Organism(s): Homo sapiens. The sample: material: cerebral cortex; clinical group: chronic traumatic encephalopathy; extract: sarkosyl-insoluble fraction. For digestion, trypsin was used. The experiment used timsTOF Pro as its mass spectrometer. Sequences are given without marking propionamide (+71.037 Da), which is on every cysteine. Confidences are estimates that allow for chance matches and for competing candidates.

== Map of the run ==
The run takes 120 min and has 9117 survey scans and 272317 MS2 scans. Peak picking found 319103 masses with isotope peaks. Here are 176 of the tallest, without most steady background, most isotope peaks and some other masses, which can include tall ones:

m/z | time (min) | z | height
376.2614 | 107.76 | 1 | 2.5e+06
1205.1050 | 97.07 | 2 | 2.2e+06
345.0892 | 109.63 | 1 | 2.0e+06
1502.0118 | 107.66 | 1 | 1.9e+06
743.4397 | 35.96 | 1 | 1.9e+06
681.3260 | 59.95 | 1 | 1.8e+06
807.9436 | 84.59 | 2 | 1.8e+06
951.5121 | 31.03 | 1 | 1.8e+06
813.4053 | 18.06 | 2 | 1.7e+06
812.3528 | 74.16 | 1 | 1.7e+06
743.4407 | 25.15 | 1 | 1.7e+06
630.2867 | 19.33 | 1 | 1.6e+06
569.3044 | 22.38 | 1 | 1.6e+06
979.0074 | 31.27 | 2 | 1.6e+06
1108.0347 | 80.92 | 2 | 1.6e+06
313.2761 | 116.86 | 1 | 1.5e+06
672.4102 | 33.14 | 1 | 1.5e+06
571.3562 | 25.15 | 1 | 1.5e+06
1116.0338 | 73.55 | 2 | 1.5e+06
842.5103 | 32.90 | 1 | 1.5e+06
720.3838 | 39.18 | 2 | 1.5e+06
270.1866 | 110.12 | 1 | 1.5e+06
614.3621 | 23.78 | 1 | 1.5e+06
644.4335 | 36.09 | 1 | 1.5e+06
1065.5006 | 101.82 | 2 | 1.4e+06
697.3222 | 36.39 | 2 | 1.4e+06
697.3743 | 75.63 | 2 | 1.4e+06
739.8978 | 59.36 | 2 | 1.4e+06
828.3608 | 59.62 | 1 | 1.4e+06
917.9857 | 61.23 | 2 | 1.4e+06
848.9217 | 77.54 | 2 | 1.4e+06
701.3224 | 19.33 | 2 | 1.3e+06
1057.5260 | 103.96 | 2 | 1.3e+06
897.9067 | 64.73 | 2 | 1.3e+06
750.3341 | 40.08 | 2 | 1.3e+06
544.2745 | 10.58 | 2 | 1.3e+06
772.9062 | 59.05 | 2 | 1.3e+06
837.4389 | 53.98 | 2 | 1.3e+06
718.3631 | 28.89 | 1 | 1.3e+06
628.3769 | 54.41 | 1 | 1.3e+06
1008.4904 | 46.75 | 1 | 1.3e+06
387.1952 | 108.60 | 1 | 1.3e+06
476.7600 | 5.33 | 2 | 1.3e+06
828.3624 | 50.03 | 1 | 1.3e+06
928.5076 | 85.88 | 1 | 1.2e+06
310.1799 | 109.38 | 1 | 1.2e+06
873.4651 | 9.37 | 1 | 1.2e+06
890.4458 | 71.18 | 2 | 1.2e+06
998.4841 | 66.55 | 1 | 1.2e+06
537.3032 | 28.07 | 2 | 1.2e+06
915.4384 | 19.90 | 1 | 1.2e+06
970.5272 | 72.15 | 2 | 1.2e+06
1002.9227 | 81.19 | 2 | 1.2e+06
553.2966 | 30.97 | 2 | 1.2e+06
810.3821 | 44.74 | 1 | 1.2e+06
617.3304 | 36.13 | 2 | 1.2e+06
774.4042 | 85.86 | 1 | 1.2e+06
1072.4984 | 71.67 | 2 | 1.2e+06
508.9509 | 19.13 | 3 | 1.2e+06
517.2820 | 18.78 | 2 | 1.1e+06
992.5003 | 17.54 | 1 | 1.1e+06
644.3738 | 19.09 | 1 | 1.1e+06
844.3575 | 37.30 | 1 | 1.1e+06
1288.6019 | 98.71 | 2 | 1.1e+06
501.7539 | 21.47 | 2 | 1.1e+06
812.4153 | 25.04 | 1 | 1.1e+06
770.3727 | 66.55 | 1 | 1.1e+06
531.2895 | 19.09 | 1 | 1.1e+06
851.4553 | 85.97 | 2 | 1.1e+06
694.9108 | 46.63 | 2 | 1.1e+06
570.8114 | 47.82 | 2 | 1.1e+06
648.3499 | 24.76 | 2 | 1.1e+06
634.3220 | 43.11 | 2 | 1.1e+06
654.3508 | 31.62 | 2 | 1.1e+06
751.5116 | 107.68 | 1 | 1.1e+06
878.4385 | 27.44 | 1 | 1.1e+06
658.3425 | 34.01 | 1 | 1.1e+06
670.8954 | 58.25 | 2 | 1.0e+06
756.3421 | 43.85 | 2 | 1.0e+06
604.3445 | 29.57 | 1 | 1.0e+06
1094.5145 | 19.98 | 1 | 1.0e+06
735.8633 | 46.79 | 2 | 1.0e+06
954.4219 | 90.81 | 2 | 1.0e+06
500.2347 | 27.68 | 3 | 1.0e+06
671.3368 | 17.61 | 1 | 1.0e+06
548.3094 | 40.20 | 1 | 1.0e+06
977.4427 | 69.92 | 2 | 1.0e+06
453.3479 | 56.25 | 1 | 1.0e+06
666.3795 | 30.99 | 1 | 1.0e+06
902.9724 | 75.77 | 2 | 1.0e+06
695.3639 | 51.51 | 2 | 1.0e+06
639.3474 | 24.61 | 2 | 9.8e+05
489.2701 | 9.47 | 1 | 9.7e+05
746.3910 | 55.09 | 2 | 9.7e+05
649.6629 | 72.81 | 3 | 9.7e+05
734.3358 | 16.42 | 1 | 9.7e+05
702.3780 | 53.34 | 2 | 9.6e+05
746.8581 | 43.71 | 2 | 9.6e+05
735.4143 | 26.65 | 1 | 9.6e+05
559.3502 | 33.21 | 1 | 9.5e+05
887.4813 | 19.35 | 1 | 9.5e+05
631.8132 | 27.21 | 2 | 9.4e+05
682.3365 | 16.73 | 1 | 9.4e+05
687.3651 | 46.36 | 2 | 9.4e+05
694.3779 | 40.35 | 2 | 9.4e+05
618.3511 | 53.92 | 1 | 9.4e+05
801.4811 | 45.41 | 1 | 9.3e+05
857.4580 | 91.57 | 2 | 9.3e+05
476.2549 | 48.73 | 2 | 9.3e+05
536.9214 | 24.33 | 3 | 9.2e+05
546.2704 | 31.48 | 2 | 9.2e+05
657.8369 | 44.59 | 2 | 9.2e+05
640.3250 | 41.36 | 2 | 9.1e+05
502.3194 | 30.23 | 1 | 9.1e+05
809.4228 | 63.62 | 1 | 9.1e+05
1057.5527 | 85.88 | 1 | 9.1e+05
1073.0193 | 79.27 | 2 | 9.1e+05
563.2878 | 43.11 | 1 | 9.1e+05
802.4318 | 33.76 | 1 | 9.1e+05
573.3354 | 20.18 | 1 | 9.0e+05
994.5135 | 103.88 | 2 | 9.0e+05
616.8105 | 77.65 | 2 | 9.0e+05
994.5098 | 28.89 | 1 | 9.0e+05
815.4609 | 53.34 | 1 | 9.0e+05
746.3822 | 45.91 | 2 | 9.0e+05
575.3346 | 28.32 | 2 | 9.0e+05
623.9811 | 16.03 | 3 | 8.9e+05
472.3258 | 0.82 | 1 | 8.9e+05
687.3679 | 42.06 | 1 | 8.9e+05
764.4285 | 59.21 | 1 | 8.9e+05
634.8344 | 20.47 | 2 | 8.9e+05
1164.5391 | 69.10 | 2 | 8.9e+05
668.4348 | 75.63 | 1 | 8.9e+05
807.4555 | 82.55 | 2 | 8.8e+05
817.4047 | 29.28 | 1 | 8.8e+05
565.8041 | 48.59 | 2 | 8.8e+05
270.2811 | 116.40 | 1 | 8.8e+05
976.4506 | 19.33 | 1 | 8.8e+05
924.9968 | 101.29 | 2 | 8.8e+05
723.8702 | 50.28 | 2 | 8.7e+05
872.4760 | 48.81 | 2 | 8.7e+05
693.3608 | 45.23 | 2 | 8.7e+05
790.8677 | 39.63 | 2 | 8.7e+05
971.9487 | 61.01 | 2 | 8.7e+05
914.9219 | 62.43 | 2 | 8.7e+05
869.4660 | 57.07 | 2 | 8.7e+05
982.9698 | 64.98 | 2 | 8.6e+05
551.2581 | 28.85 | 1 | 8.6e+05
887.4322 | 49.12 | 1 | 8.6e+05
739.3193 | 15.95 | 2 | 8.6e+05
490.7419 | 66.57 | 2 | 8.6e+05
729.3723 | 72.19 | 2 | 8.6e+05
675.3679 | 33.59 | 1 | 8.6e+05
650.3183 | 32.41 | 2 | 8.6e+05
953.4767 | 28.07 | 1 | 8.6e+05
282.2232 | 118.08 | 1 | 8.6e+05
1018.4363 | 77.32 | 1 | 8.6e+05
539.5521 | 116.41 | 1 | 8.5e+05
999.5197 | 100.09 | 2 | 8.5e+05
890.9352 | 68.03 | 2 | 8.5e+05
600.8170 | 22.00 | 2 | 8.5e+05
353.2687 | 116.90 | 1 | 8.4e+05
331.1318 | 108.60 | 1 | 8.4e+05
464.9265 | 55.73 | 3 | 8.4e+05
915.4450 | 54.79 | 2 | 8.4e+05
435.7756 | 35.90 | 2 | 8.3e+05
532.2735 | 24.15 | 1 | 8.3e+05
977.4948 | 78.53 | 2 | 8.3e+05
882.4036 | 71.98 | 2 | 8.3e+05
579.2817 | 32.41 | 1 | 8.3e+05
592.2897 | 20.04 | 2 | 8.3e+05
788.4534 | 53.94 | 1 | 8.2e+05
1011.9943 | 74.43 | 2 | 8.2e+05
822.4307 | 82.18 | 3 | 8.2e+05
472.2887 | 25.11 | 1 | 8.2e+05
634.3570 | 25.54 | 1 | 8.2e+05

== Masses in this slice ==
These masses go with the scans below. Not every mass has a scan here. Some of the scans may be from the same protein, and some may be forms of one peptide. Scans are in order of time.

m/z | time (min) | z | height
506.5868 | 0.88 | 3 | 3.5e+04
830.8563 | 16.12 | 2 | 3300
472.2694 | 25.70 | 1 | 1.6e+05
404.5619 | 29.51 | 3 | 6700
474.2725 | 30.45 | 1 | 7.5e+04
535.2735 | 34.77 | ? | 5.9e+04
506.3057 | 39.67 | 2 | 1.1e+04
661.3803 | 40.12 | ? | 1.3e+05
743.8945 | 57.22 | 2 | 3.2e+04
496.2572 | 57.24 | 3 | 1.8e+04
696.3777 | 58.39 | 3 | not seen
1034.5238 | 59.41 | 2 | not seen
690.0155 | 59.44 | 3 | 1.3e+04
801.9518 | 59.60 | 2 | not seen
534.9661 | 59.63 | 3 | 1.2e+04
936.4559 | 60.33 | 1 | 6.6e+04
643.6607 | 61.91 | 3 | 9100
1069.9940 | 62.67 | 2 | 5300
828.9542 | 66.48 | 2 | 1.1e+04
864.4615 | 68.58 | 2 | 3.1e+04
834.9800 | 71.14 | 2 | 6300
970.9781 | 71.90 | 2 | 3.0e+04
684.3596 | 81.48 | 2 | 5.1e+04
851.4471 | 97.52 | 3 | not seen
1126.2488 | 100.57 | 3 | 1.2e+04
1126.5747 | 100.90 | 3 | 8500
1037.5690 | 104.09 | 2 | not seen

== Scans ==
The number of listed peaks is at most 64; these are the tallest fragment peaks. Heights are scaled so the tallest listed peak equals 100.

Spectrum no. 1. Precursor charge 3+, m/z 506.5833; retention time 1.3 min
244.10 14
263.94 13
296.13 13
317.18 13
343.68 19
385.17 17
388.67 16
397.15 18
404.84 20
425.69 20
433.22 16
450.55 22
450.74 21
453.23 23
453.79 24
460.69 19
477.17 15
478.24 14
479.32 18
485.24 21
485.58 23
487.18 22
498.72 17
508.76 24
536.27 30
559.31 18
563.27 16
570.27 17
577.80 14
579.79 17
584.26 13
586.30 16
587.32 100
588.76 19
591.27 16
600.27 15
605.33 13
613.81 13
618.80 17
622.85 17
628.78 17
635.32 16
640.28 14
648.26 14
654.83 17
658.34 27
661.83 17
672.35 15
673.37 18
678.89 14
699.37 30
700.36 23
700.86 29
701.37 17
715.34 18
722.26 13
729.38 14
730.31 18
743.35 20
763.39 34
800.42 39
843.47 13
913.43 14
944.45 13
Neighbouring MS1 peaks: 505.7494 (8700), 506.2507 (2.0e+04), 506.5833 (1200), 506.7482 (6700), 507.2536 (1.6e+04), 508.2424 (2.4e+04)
Peak identities: 536.27 = y4, 763.39 = y6, 450.74 = y7^2+, 586.30 = y10^2+, 672.35 = y12^2+, 577.80 = y10-NH3^2+, 600.27 = b6-H2O
Peptide: CTAGTLHNLSHHR, probability 90%

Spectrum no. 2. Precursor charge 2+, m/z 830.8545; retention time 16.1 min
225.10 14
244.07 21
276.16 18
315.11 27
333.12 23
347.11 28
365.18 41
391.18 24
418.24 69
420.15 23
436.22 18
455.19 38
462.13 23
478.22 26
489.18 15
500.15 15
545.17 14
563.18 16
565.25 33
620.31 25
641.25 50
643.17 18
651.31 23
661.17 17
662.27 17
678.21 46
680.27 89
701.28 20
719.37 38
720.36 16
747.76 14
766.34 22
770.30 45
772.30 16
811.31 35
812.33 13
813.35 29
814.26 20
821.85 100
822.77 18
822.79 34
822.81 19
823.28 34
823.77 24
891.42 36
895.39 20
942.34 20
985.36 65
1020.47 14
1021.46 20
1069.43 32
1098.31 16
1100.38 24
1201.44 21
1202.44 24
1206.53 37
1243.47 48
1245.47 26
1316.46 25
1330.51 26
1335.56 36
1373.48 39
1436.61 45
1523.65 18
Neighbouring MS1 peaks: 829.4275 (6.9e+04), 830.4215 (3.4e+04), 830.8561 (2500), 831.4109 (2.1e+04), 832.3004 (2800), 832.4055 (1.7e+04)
Peak identities: 418.24 = y4, 620.31 = y6, 719.37 = y7, 891.42 = y9, 1020.47 = y10, 1206.53 = y12, 1335.56 = y13, 1436.61 = y14, 1523.65 = y15, 225.10 = b2, 455.19 = b4, 641.25 = b6, 770.30 = b7, 942.34 = b9, 1243.47 = b12, 821.85 = precursor-H2O^2+
Peptide: HSTEGEEGDVSDVGSR, probability 99%
Probably co-isolated: CDGDTDCMDSSDEK [z=2] - 276.16 = y2, 391.18 = y3, 462.13 = b4, 478.22 = y4, 565.25 = y5, 678.21 = b6, 680.27 = y6, 811.31 = y7, 985.36 = y8, 1098.31 = b9, 1100.38 = y9, 1201.44 = y10, 1316.46 = y11, 1373.48 = y12

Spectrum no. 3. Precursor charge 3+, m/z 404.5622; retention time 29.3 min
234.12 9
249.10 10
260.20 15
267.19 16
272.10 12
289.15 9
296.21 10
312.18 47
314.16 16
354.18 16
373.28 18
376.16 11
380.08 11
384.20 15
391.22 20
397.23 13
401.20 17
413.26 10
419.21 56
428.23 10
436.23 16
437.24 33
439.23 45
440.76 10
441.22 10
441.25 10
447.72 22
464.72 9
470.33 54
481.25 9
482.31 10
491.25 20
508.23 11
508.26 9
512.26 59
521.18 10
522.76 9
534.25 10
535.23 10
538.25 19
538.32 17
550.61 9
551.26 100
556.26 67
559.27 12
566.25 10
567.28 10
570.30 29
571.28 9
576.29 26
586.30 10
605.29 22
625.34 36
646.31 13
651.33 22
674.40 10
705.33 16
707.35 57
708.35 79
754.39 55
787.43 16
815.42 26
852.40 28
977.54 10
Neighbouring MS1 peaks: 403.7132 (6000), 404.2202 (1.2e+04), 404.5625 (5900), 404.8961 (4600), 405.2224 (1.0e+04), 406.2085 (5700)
Peak identities: 260.20 = y2, 373.28 = y3, 470.33 = y4, 440.76 = y7^2+, 977.54 = y8, 419.21 = b4, 556.26 = b5, 314.16 = b3-H2O, 401.20 = b4-H2O, 538.25 = b5-H2O
Peptide: HPPSHWPLIK, probability 99%

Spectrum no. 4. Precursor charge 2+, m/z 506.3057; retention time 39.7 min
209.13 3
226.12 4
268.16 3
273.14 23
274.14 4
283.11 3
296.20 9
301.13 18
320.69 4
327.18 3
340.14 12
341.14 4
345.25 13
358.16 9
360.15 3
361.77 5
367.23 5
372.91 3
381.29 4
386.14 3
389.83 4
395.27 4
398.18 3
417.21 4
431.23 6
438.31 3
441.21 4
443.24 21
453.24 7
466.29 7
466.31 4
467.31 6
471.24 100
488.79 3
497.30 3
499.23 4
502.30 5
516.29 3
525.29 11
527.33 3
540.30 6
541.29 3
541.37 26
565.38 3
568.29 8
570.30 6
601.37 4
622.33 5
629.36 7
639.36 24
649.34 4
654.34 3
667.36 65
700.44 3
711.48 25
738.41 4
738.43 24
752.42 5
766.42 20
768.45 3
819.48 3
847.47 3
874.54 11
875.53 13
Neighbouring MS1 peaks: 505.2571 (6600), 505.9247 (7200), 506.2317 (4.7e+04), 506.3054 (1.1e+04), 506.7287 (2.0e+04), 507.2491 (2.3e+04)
Peak identities: 345.25 = y3, 541.37 = y5, 711.48 = y7, 874.54 = y8, 301.13 = b2, 358.16 = b3, 471.24 = b4, 568.29 = b5, 667.36 = b6, 766.42 = b7, 340.14 = b3-H2O, 649.34 = b6-H2O, 847.47 = b8-H2O, 273.14 = a2, 443.24 = a4, 540.30 = a5, 738.43 = a7, 497.30 = precursor-H2O^2+, 296.20 = int. PVV, 367.23 = int. GLPV, 395.27 = int. PVVV
Peptide: HYGLPVVVK, probability 99%

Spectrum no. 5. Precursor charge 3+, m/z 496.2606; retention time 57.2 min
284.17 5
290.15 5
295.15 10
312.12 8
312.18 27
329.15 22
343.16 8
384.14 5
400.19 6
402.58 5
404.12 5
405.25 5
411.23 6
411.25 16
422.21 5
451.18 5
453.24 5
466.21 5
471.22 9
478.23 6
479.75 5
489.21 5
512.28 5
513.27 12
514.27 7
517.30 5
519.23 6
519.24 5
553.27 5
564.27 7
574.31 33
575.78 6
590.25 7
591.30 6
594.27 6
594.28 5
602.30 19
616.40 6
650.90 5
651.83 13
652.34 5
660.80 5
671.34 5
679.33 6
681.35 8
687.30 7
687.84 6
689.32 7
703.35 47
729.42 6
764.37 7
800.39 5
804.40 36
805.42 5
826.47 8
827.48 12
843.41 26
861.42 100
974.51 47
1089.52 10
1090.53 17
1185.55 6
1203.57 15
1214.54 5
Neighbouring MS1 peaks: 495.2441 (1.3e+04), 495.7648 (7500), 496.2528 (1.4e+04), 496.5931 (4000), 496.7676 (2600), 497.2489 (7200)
Peak identities: 804.40 = y8, 861.42 = y9, 479.75 = y10^2+, 1089.52 = y11, 1203.57 = y12, 602.30 = y12^2+, 651.83 = y13^2+, 843.41 = y9-H2O, 422.21 = y9-H2O^2+, 1185.55 = y12-H2O, 329.15 = int. GPSS
Peptide: ALVNMPGPSSESLGK, probability 90%

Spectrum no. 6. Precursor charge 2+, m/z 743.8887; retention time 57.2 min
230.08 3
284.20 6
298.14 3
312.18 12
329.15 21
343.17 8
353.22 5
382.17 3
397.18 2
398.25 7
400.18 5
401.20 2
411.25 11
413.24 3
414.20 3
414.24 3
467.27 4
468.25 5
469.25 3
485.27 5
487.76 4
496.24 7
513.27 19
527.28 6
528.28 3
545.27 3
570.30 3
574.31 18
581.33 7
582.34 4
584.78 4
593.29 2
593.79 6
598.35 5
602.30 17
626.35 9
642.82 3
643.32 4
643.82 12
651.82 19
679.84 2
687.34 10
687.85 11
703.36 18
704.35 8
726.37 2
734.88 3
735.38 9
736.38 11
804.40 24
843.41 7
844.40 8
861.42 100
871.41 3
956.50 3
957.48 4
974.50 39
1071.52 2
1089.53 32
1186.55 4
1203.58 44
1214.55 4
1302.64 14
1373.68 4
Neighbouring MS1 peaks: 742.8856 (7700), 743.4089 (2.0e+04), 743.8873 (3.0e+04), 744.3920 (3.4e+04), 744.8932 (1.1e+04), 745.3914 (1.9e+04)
The same neutral mass as scan 5, at another charge and at about the same time. Shared peaks include that scan's y8, y9, y11, y12, y12^2+ and y13^2+.
Peak identities: 804.40 = y8, 861.42 = y9, 1089.53 = y11, 545.27 = y11^2+, 1203.58 = y12, 602.30 = y12^2+, 1302.64 = y13, 651.82 = y13^2+, 284.20 = b3, 398.25 = b4, 843.41 = y9-H2O, 844.40 = y9-NH3, 1071.52 = y11-H2O, 1186.55 = y12-NH3, 593.29 = y12-H2O^2+, 642.82 = y13-H2O^2+, 734.88 = precursor-H2O^2+, 735.38 = precursor-NH3^2+, 329.15 = int. GPSS, 643.32 = y13-H2O^2+ isotope
Peptide: ALVNMPGPSSESLGK, probability 85%; or anything else, probability 15%

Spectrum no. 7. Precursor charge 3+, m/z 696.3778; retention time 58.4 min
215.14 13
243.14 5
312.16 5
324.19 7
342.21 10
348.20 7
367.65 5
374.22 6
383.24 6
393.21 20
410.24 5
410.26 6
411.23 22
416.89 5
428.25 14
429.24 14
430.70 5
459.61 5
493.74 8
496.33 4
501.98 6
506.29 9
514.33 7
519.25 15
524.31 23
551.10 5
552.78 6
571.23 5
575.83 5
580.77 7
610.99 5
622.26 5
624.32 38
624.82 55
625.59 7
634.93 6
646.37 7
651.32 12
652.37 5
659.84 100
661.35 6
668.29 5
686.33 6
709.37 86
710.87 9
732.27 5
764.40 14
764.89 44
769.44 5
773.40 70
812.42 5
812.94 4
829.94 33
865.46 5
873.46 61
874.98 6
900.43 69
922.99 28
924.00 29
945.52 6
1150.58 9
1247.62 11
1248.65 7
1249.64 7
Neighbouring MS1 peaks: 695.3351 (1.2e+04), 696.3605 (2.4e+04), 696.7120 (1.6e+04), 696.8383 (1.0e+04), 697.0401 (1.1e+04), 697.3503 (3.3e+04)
Peak identities: 900.43 = y7, 519.25 = y8^2+, 1150.58 = y9, 1247.62 = y10, 624.32 = y10^2+, 659.84 = y11^2+, 709.37 = y12^2+, 773.40 = y13^2+, 829.94 = y14^2+, 873.46 = y15^2+, 922.99 = y16^2+, 342.21 = b3, 429.24 = b4, 769.44 = b7, 651.32 = y11-NH3^2+, 764.40 = y13-H2O^2+, 764.89 = y13-NH3^2+, 324.19 = b3-H2O, 411.23 = b4-H2O, 524.31 = b5-H2O, 652.37 = b6-H2O, 215.14 = a2, 348.20 = int. PLH, 428.25 = int. VSLQ, 624.82 = y10^2+ isotope
Peptide: EIVSLQVAPLHPCQQPTR, probability 99%

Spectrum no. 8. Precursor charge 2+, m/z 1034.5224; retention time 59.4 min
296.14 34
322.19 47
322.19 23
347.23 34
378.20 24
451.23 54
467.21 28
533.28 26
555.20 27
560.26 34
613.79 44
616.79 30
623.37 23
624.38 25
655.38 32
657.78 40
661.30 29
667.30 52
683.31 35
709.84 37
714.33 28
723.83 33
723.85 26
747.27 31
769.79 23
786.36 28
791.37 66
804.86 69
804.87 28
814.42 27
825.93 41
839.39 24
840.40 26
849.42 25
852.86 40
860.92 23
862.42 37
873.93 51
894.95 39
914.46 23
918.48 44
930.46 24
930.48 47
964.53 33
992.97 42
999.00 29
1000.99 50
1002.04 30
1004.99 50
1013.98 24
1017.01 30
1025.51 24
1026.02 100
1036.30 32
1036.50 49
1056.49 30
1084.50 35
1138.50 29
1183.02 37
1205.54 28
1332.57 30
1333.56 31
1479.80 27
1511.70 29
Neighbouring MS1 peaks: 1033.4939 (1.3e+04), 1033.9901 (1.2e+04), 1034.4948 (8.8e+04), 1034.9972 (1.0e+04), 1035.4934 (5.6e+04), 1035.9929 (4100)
Peak identities: 347.23 = y3, 623.37 = y5, 873.93 = y14^2+, 930.48 = y15^2+, 999.00 = y16^2+, 322.19 = b3, 451.23 = b4, 1332.57 = b11, 804.87 = b13^2+, 683.31 = b6-H2O, 1084.50 = b9-H2O, 657.78 = b11-H2O^2+, 714.33 = b12-H2O^2+, 1025.51 = precursor-H2O^2+, 1026.02 = precursor-NH3^2+
Peptide: AHLEYSHTYETLYILSK, probability 99%

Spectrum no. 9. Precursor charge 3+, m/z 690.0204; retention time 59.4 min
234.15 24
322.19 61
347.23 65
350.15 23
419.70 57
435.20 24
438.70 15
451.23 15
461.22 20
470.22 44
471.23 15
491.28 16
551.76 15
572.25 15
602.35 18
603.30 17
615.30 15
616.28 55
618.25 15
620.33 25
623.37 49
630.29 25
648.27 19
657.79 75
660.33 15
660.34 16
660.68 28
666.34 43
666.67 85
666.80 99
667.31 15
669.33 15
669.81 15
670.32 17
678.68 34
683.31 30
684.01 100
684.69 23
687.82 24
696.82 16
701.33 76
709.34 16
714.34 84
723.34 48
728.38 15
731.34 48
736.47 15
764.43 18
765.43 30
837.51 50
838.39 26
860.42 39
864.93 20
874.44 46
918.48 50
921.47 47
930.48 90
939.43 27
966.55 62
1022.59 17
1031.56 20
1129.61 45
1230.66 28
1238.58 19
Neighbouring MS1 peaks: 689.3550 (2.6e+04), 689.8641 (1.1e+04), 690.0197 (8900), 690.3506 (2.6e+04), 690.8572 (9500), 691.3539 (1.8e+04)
The same neutral mass as scan 8, in a different charge state and at about the same time. The peaks in common include scan 8's b3, b4, y3, y5 and y15^2+.
Peak identities: 234.15 = y2, 347.23 = y3, 623.37 = y5, 736.47 = y6, 837.51 = y7, 966.55 = y8, 1129.61 = y9, 1230.66 = y10, 930.48 = y15^2+, 666.34 = y16^3+, 322.19 = b3, 451.23 = b4, 701.33 = b6, 838.39 = b7, 419.70 = b7^2+, 939.43 = b8, 470.22 = b8^2+, 551.76 = b9^2+, 616.28 = b10^2+, 666.80 = b11^2+, 723.34 = b12^2+, 864.93 = y14-H2O^2+, 921.47 = y15-H2O^2+, 683.31 = b6-H2O, 461.22 = b8-H2O^2+, 657.79 = b11-H2O^2+, 714.34 = b12-H2O^2+, 684.01 = precursor-H2O^3+, 666.67 = y16^3+ isotope
Peptide: AHLEYSHTYETLYILSK, probability 99%

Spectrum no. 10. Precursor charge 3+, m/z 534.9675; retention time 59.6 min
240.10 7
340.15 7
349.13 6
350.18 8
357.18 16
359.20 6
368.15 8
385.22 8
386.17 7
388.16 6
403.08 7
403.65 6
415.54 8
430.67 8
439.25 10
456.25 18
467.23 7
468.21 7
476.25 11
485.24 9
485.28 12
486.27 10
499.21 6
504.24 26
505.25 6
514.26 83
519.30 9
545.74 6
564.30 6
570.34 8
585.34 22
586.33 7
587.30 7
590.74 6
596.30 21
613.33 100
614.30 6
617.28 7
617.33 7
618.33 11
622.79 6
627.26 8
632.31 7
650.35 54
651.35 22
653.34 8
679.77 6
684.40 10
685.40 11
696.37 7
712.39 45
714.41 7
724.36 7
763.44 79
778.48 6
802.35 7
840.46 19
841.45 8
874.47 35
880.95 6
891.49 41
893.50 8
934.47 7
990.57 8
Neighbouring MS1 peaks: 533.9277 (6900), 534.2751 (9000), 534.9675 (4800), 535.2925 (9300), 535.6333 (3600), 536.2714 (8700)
Peak identities: 650.35 = y5, 763.44 = y6, 891.49 = y7, 990.57 = y8, 385.22 = b3, 514.26 = b4, 613.33 = b5, 712.39 = b6, 840.46 = b7, 874.47 = y7-NH3, 596.30 = b5-NH3, 486.27 = a4, 585.34 = a5, 684.40 = a6, 357.18 = int. QEV, 368.15 = int. QQE-H2O, 386.17 = int. QQE, 456.25 = int. QEVV, 485.24 = int. QQEV, 504.24 = int. IDQF
Peptide: KQQEVVQIDQFLK, probability 99%

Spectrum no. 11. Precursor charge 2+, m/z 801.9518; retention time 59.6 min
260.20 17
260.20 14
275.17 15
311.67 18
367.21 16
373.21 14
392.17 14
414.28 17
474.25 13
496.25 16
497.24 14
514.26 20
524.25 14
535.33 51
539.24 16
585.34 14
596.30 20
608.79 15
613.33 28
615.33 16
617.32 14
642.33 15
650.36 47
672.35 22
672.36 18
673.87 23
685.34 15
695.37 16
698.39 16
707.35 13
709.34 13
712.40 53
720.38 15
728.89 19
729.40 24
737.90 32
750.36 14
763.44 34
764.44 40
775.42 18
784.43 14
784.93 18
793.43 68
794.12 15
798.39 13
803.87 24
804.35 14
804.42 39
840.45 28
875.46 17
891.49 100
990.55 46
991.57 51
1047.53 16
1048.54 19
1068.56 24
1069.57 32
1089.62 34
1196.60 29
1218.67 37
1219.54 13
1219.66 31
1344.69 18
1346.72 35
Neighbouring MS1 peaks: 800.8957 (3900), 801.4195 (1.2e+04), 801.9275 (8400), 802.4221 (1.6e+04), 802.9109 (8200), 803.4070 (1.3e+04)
The same neutral mass as scan 10, at another charge and at about the same time. The peaks in common include that scan's b4, b5, b6, b7, y5, y6, y7 and y8.
Peak identities: 260.20 = y2, 535.33 = y4, 650.36 = y5, 763.44 = y6, 891.49 = y7, 990.55 = y8, 1089.62 = y9, 1218.67 = y10, 1346.72 = y11, 673.87 = y11^2+, 737.90 = y12^2+, 514.26 = b4, 613.33 = b5, 712.40 = b6, 840.45 = b7, 1068.56 = b9, 1196.60 = b10, 672.35 = b11^2+, 728.89 = b12^2+, 729.40 = y12-NH3^2+, 367.21 = b3-H2O, 496.25 = b4-H2O, 497.24 = b4-NH3, 596.30 = b5-NH3, 695.37 = b6-NH3, 720.38 = b12-NH3^2+, 585.34 = a5, 793.43 = precursor-NH3^2+, 1069.57 = b9 isotope
Peptide: KQQEVVQIDQFLK, probability 99%

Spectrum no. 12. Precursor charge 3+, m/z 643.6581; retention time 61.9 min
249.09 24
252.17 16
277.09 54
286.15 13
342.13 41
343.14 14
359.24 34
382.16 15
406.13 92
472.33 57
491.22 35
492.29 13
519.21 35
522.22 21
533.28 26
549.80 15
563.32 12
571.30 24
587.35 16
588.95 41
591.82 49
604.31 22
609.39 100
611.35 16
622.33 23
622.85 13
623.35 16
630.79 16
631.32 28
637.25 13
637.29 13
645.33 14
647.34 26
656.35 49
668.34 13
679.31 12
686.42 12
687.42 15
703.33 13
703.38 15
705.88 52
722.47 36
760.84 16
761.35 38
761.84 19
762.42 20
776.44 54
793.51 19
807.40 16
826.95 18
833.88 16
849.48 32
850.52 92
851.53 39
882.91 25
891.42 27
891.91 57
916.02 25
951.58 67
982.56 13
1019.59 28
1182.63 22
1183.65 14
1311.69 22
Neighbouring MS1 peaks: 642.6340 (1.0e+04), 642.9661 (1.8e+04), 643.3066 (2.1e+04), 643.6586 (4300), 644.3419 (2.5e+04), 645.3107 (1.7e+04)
Peak identities: 359.24 = y3, 472.33 = y4, 609.39 = y5, 722.47 = y6, 793.51 = y7, 850.52 = y8, 951.58 = y9, 563.32 = y10^2+, 1182.63 = y11, 591.82 = y11^2+, 1311.69 = y12, 656.35 = y12^2+, 705.88 = y13^2+, 762.42 = y14^2+, 826.95 = y15^2+, 277.09 = b2, 406.13 = b3, 519.21 = b4, 647.34 = y12-H2O^2+, 342.13 = b3-CH4SO, 249.09 = a2, 491.22 = a4, 622.33 = precursor-CH4SO^3+
Peptide: M(+15.99)EEIVEGCTGALHILAR, probability 99%

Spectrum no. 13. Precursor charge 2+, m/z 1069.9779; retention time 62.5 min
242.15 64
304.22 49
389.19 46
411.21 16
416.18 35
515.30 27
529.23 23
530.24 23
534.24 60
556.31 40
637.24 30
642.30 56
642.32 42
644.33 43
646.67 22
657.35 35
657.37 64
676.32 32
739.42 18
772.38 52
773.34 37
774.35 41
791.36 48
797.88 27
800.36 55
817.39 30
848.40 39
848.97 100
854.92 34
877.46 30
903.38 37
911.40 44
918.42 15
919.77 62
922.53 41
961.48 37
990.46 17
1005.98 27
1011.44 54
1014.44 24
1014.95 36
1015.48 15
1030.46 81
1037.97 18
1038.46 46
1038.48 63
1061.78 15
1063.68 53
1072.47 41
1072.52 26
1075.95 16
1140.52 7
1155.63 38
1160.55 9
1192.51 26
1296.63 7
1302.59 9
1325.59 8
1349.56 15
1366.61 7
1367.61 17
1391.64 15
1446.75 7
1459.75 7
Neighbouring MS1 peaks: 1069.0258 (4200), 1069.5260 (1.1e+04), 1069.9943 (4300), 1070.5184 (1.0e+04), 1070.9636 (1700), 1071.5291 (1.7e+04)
Peak identities: 515.30 = y4, 644.33 = y5, 791.36 = y6, 1366.61 = y11, 529.23 = b5, 642.32 = b6, 773.34 = b7, 1015.48 = b9, 774.35 = y6-NH3, 1349.56 = y11-NH3, 1037.97 = precursor-CH4SO^2+
Peptide: (+42.01)-ATQADLMELDM(+15.99)AM(+15.99)EPDRK, probability 80%; or anything else, probability 20%

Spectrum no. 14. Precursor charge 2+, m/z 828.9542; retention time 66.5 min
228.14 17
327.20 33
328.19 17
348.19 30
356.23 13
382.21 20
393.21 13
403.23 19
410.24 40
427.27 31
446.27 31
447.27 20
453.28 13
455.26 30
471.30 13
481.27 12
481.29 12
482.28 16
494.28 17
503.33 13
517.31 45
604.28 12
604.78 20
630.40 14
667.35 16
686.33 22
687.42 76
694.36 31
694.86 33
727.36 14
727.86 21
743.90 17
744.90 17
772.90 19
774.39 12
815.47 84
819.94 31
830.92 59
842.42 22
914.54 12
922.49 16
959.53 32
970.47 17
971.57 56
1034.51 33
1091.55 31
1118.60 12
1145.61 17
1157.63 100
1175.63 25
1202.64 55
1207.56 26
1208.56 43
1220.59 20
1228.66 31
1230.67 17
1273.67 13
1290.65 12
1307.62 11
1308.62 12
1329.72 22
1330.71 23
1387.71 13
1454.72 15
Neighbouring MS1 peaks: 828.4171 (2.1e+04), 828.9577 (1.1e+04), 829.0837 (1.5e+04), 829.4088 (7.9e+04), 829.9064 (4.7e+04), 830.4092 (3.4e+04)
Peak identities: 446.27 = y4, 517.31 = y5, 630.40 = y6, 687.42 = y7, 815.47 = y8, 914.54 = y9, 971.57 = y10, 1145.61 = y11, 1202.64 = y12, 1273.67 = y13, 1387.71 = y15, 694.36 = y15^2+, 743.90 = y16^2+, 327.20 = b4, 455.26 = b6, 686.33 = b8, 842.42 = b10, 970.47 = b11, 494.28 = b7-H2O, 427.27 = a6, 819.94 = precursor-H2O^2+, 694.86 = y15^2+ isotope
Peptide: LGVGGAGCGVQGLASLAR, probability 99%

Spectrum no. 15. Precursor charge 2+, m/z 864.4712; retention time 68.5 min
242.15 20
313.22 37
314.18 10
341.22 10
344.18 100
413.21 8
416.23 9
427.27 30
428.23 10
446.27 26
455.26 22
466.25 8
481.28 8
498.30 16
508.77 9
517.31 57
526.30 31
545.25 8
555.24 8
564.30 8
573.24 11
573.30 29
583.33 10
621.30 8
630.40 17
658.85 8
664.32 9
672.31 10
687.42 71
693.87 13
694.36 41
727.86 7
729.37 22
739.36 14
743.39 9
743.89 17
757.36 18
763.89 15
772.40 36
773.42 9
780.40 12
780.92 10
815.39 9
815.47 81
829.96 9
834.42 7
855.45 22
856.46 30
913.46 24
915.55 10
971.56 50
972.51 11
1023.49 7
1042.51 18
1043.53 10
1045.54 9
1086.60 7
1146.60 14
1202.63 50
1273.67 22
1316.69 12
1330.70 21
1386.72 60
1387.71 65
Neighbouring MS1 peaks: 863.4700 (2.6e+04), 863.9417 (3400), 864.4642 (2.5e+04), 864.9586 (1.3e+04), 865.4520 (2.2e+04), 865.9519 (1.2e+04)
Relative to scan 14, the neutral mass is about 71.03 Da heavier. Shared peaks include that scan's y7, y8, y10, y12, y13, y15, y15^2+ and y16^2+. Shifted by that mass: scan 14's b6 to 526.30 (b7 here), b8 to 757.36 (b9 here), b10 to 913.46 (b11 here).
Peak identities: 446.27 = y4, 517.31 = y5, 630.40 = y6, 687.42 = y7, 815.47 = y8, 971.56 = y10, 573.30 = y11^2+, 1202.63 = y12, 1273.67 = y13, 1330.70 = y14, 1387.71 = y15, 694.36 = y15^2+, 743.89 = y16^2+, 772.40 = y17^2+, 242.15 = b3, 341.22 = b4, 455.26 = b6, 526.30 = b7, 583.33 = b8, 757.36 = b9, 913.46 = b11, 564.30 = y11-H2O^2+, 763.89 = y17-NH3^2+, 739.36 = b9-H2O, 1023.49 = b12-H2O, 313.22 = a4, 427.27 = a6, 498.30 = a7, 729.37 = a9, 855.45 = precursor-H2O^2+
Peptide: ALGVGGAGCGVQGLASLAR, probability 99%

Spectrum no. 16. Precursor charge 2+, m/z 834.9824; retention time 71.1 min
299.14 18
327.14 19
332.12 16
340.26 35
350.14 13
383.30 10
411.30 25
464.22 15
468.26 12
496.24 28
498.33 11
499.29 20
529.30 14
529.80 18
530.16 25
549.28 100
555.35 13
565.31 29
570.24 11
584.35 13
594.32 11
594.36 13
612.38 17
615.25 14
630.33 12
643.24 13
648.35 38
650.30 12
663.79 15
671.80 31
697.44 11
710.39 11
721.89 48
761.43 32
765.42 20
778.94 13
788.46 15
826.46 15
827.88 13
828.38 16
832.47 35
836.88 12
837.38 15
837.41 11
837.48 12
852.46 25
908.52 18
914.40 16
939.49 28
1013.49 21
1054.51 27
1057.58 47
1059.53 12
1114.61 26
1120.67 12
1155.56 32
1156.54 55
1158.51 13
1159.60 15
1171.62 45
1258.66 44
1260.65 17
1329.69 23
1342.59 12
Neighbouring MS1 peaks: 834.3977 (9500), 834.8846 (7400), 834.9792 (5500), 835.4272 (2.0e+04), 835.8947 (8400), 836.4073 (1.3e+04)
Peak identities: 549.28 = y4, 648.35 = y5, 761.43 = y6, 832.47 = y7, 1057.58 = y9, 529.30 = y9^2+, 1114.61 = y10, 1171.62 = y11, 1258.66 = y12, 1329.69 = y13, 721.89 = y14^2+, 340.26 = b3, 411.30 = b4, 498.33 = b5, 555.35 = b6, 612.38 = b7, 837.48 = b9, 908.52 = b10, 1120.67 = b12, 584.35 = y5-CH4SO, 594.36 = b7-H2O, 383.30 = a4, 826.46 = precursor-NH3^2+, 529.80 = y9^2+ isotope
Peptide: IILASGGPQALVNIM(+15.99)R, probability 99%

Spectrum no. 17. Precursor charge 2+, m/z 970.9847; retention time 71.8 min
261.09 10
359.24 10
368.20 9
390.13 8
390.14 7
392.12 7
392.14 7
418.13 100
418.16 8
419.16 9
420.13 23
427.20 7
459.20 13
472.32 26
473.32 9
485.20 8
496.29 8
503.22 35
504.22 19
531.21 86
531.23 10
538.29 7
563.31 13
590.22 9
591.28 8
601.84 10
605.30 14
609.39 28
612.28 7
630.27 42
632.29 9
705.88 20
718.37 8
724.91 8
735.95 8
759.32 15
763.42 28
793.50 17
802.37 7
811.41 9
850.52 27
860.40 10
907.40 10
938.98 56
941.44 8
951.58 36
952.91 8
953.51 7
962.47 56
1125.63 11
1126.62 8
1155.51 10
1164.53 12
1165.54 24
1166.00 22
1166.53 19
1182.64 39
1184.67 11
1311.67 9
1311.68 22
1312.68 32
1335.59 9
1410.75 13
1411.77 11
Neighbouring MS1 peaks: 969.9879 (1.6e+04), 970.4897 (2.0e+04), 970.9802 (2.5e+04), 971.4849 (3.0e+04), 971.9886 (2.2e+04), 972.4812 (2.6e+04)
Against scan 12, the neutral mass is about 12.00 Da heavier. Shared peaks include scan 12's y5, y7, y8, y9, y10^2+, y11, y12 and y13^2+. Moved by the same mass: scan 12's b3 to 418.13, b4 to 531.21.
Peak identities: 359.24 = y3, 472.32 = y4, 609.39 = y5, 793.50 = y7, 850.52 = y8, 951.58 = y9, 1125.63 = y10, 563.31 = y10^2+, 1182.64 = y11, 1311.68 = y12, 1410.75 = y13, 705.88 = y13^2+, 418.13 = b3, 531.21 = b4, 630.27 = b5, 759.32 = b6, 612.28 = b5-H2O, 261.09 = a2, 390.13 = a3, 503.22 = a4, 962.47 = precursor-NH3^2+, 1312.68 = y12 isotope
Peptide: (+27.99)-MEEIVEGCTGALHILAR, probability 85%; or anything else, probability 15%

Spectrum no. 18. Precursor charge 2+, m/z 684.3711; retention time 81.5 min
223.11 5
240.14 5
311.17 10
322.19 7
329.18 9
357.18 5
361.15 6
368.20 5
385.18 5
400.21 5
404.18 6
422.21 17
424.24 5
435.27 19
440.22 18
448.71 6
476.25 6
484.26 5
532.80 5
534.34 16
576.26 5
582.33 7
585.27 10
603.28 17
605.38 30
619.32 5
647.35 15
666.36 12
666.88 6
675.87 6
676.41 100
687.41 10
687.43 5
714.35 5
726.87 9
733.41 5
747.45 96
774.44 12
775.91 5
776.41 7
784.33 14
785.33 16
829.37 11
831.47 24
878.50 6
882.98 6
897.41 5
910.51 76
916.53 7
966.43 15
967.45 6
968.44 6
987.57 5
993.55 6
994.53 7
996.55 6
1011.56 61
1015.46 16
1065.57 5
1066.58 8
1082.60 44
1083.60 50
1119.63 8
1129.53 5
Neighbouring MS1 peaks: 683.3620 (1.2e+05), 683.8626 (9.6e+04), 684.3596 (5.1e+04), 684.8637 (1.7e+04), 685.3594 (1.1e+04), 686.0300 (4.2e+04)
Peak identities: 322.19 = y2, 435.27 = y3, 534.34 = y4, 605.38 = y5, 676.41 = y6, 747.45 = y7, 910.51 = y8, 1011.56 = y9, 1082.60 = y10, 357.18 = b4, 993.55 = y9-H2O, 994.53 = y9-NH3, 1065.57 = y10-NH3, 532.80 = y10-H2O^2+, 582.33 = y11-H2O^2+, 440.22 = b5-H2O, 603.28 = b6-H2O, 329.18 = a4, 1083.60 = y10 isotope
Peptide: EGVATYAAAVLFR, probability 99%

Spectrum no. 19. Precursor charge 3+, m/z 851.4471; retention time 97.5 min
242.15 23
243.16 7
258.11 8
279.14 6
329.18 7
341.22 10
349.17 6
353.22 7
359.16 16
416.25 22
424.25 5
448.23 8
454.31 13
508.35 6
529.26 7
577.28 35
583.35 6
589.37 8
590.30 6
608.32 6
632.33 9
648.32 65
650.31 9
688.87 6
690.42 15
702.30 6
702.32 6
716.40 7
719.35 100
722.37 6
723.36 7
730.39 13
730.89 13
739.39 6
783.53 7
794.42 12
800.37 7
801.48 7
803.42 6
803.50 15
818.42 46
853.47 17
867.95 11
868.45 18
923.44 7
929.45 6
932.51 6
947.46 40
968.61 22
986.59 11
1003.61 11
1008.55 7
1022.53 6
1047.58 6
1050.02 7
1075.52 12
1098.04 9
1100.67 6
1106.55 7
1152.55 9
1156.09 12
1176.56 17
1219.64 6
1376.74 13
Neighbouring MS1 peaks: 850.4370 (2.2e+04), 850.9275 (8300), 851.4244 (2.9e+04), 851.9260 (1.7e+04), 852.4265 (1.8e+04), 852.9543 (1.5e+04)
Peak identities: 349.17 = y2, 448.23 = y3, 577.28 = y4, 648.32 = y5, 719.35 = y6, 818.42 = y7, 947.46 = y8, 1075.52 = y9, 1176.56 = y10, 1050.02 = y18^2+, 1106.55 = y19^2+, 1156.09 = y20^2+, 242.15 = b2, 341.22 = b3, 454.31 = b4, 583.35 = b5, 1047.58 = b9, 632.33 = b11^2+, 1376.74 = b12, 688.87 = b12^2+, 739.39 = b13^2+, 803.42 = b14^2+, 867.95 = b15^2+, 702.32 = y6-NH3, 929.45 = y8-H2O, 529.26 = y9-H2O^2+, 1098.04 = y19-NH3^2+, 794.42 = b7-NH3, 730.39 = b13-H2O^2+, 730.89 = b13-NH3^2+, 258.11 = int. QE, 359.16 = int. TQE, 868.45 = b15^2+ isotope
Peptide: LQVLELDHVSEITQEVAAEVCR, probability 99%

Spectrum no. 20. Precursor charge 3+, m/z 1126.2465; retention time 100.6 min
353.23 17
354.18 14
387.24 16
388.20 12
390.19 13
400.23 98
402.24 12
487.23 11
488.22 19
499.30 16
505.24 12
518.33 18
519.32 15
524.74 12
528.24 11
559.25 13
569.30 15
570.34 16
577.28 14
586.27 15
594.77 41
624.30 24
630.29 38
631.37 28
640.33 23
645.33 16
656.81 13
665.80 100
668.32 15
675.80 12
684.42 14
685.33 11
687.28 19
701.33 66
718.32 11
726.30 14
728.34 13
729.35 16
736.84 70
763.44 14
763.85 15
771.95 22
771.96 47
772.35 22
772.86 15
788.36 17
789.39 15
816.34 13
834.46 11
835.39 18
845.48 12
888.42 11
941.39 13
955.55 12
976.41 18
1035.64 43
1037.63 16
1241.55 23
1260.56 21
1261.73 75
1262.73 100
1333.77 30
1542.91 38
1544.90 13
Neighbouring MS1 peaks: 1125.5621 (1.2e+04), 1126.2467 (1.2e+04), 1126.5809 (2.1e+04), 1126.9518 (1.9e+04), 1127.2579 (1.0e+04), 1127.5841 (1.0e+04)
Peak identities: 400.23 = y4, 499.30 = y5, 570.34 = y6, 1035.64 = y11, 518.33 = y11^2+, 1261.73 = y13, 631.37 = y13^2+, 1542.91 = y16, 771.95 = y16^2+, 845.48 = y17^2+, 763.44 = y16-NH3^2+, 687.28 = b6-H2O, 1241.55 = b14-H2O, 1262.73 = y13 isotope
Peptide: TNSICDGAAAAAAAAAAASGFPLAPEPAALLAVPGAR, probability 60%; or anything else, probability 40%

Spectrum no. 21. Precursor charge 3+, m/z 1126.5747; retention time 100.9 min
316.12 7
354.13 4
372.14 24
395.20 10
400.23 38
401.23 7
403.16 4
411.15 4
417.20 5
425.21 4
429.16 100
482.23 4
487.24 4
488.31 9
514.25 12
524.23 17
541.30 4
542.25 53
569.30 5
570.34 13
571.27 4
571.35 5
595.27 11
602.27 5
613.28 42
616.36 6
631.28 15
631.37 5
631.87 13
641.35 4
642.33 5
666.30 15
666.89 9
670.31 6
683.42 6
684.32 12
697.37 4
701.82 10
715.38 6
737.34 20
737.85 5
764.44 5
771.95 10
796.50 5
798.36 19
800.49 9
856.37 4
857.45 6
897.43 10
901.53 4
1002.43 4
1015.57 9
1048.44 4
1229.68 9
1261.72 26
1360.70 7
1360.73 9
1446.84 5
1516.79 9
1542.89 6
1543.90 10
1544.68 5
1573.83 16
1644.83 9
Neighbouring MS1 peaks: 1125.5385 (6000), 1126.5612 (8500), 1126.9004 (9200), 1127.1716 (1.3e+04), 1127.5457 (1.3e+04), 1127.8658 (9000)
Peak identities: 400.23 = y4, 570.34 = y6, 683.42 = y7, 796.50 = y8, 1261.72 = y13, 631.37 = y13^2+, 666.89 = y14^2+, 1542.89 = y16, 771.95 = y16^2+, 417.20 = b4, 1544.68 = b18, 1015.57 = y22-NH3^2+, 1543.90 = y16 isotope
Peptide: TN(+0.98)SICDGAAAAAAAAAAASGFPLAPEPAALLAVPGAR, probability 85%; or anything else, probability 15%

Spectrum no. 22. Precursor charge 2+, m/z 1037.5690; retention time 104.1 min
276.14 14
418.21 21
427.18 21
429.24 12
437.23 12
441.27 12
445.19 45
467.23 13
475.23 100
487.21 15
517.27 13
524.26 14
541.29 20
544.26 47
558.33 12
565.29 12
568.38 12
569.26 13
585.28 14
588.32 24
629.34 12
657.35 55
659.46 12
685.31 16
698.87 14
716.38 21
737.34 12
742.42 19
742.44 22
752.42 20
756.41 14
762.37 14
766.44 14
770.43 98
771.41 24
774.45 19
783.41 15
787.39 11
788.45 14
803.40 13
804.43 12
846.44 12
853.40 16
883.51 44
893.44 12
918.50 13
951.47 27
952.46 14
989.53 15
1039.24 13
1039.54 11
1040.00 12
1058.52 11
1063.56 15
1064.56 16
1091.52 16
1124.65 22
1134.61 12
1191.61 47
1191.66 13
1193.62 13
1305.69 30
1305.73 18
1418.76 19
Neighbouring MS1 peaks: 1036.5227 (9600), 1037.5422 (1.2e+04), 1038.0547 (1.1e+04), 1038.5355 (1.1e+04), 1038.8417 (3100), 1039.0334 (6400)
Peak identities: 418.21 = y3, 475.23 = y4, 588.32 = y5, 716.38 = y6, 803.40 = y7, 1063.56 = y9, 1191.61 = y10, 445.19 = b4, 544.26 = b5, 657.35 = b6, 770.43 = b7, 883.51 = b8, 1124.65 = b10, 427.18 = b4-H2O, 752.42 = b7-H2O, 742.44 = a7, 429.24 = int. VTEV, 1064.56 = y9 isotope
Peptide: DVTEVLILQLFSQIGPCK, probability 99%

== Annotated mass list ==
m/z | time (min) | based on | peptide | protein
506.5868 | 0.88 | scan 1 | CTAGTLHNLSHHR | CTNNB1
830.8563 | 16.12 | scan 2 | HSTEGEEGDVSDVGSR | FBXO41
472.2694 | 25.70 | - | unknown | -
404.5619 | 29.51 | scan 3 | HPPSHWPLIK | CTNNB1
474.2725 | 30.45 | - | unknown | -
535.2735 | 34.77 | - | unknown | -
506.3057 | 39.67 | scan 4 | HYGLPVVVK | CTNNB1
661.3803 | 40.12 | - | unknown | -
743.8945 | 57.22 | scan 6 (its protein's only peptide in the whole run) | ALVNMPGPSSESLGK | EXO5 (rests on one peptide)
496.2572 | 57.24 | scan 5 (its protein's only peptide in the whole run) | ALVNMPGPSSESLGK | EXO5 (rests on one peptide)
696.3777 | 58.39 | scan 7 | EIVSLQVAPLHPCQQPTR | FBXO41
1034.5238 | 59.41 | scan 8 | AHLEYSHTYETLYILSK | FBXO41
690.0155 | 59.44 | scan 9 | AHLEYSHTYETLYILSK | FBXO41
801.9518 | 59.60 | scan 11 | KQQEVVQIDQFLK | FBXO41
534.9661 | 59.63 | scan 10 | KQQEVVQIDQFLK | FBXO41
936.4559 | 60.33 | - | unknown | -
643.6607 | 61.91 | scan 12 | M(+15.99)EEIVEGCTGALHILAR | CTNNB1 (or a close relative)
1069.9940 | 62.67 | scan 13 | (+42.01)-ATQADLMELDM(+15.99)AM(+15.99)EPDRK (uncertain) | CTNNB1, if the peptide is right
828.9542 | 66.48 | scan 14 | LGVGGAGCGVQGLASLAR | FBXO41
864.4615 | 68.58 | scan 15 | ALGVGGAGCGVQGLASLAR | FBXO41
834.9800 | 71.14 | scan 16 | IILASGGPQALVNIM(+15.99)R | CTNNB1
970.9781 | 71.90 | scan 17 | (+27.99)-MEEIVEGCTGALHILAR | CTNNB1 (or a close relative)
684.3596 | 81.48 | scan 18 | EGVATYAAAVLFR | CTNNB1
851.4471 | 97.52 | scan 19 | LQVLELDHVSEITQEVAAEVCR | FBXO41
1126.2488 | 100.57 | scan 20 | TNSICDGAAAAAAAAAAASGFPLAPEPAALLAVPGAR (uncertain) | FBXO41, if the peptide is right
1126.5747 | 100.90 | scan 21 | TN(+0.98)SICDGAAAAAAAAAAASGFPLAPEPAALLAVPGAR | FBXO41
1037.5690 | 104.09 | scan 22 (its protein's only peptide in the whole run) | DVTEVLILQLFSQIGPCK | TIAL1 (rests on one peptide)

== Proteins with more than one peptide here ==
- Scans 1, 3, 4, 12, 16, 17 and 18: 6 peptides of Catenin beta-1 (CTNNB1, P35222). These scans cover residues 213-225, 314-329, 488-496, 499-508, 566-582 and 649-661 of its 781 residues. 1 of the peptides could also come from a close relative. Scan 13 may belong here too.
- Scans 2, 7, 8, 9, 10, 11, 14, 15, 19 and 21: 8 peptides of F-box only protein 41 (FBXO41, Q8TF61). These scans cover residues 27-80, 300-312, 477-492, 712-729, 747-765 and 770-791 of its 875 residues. Scan 20 may belong here too.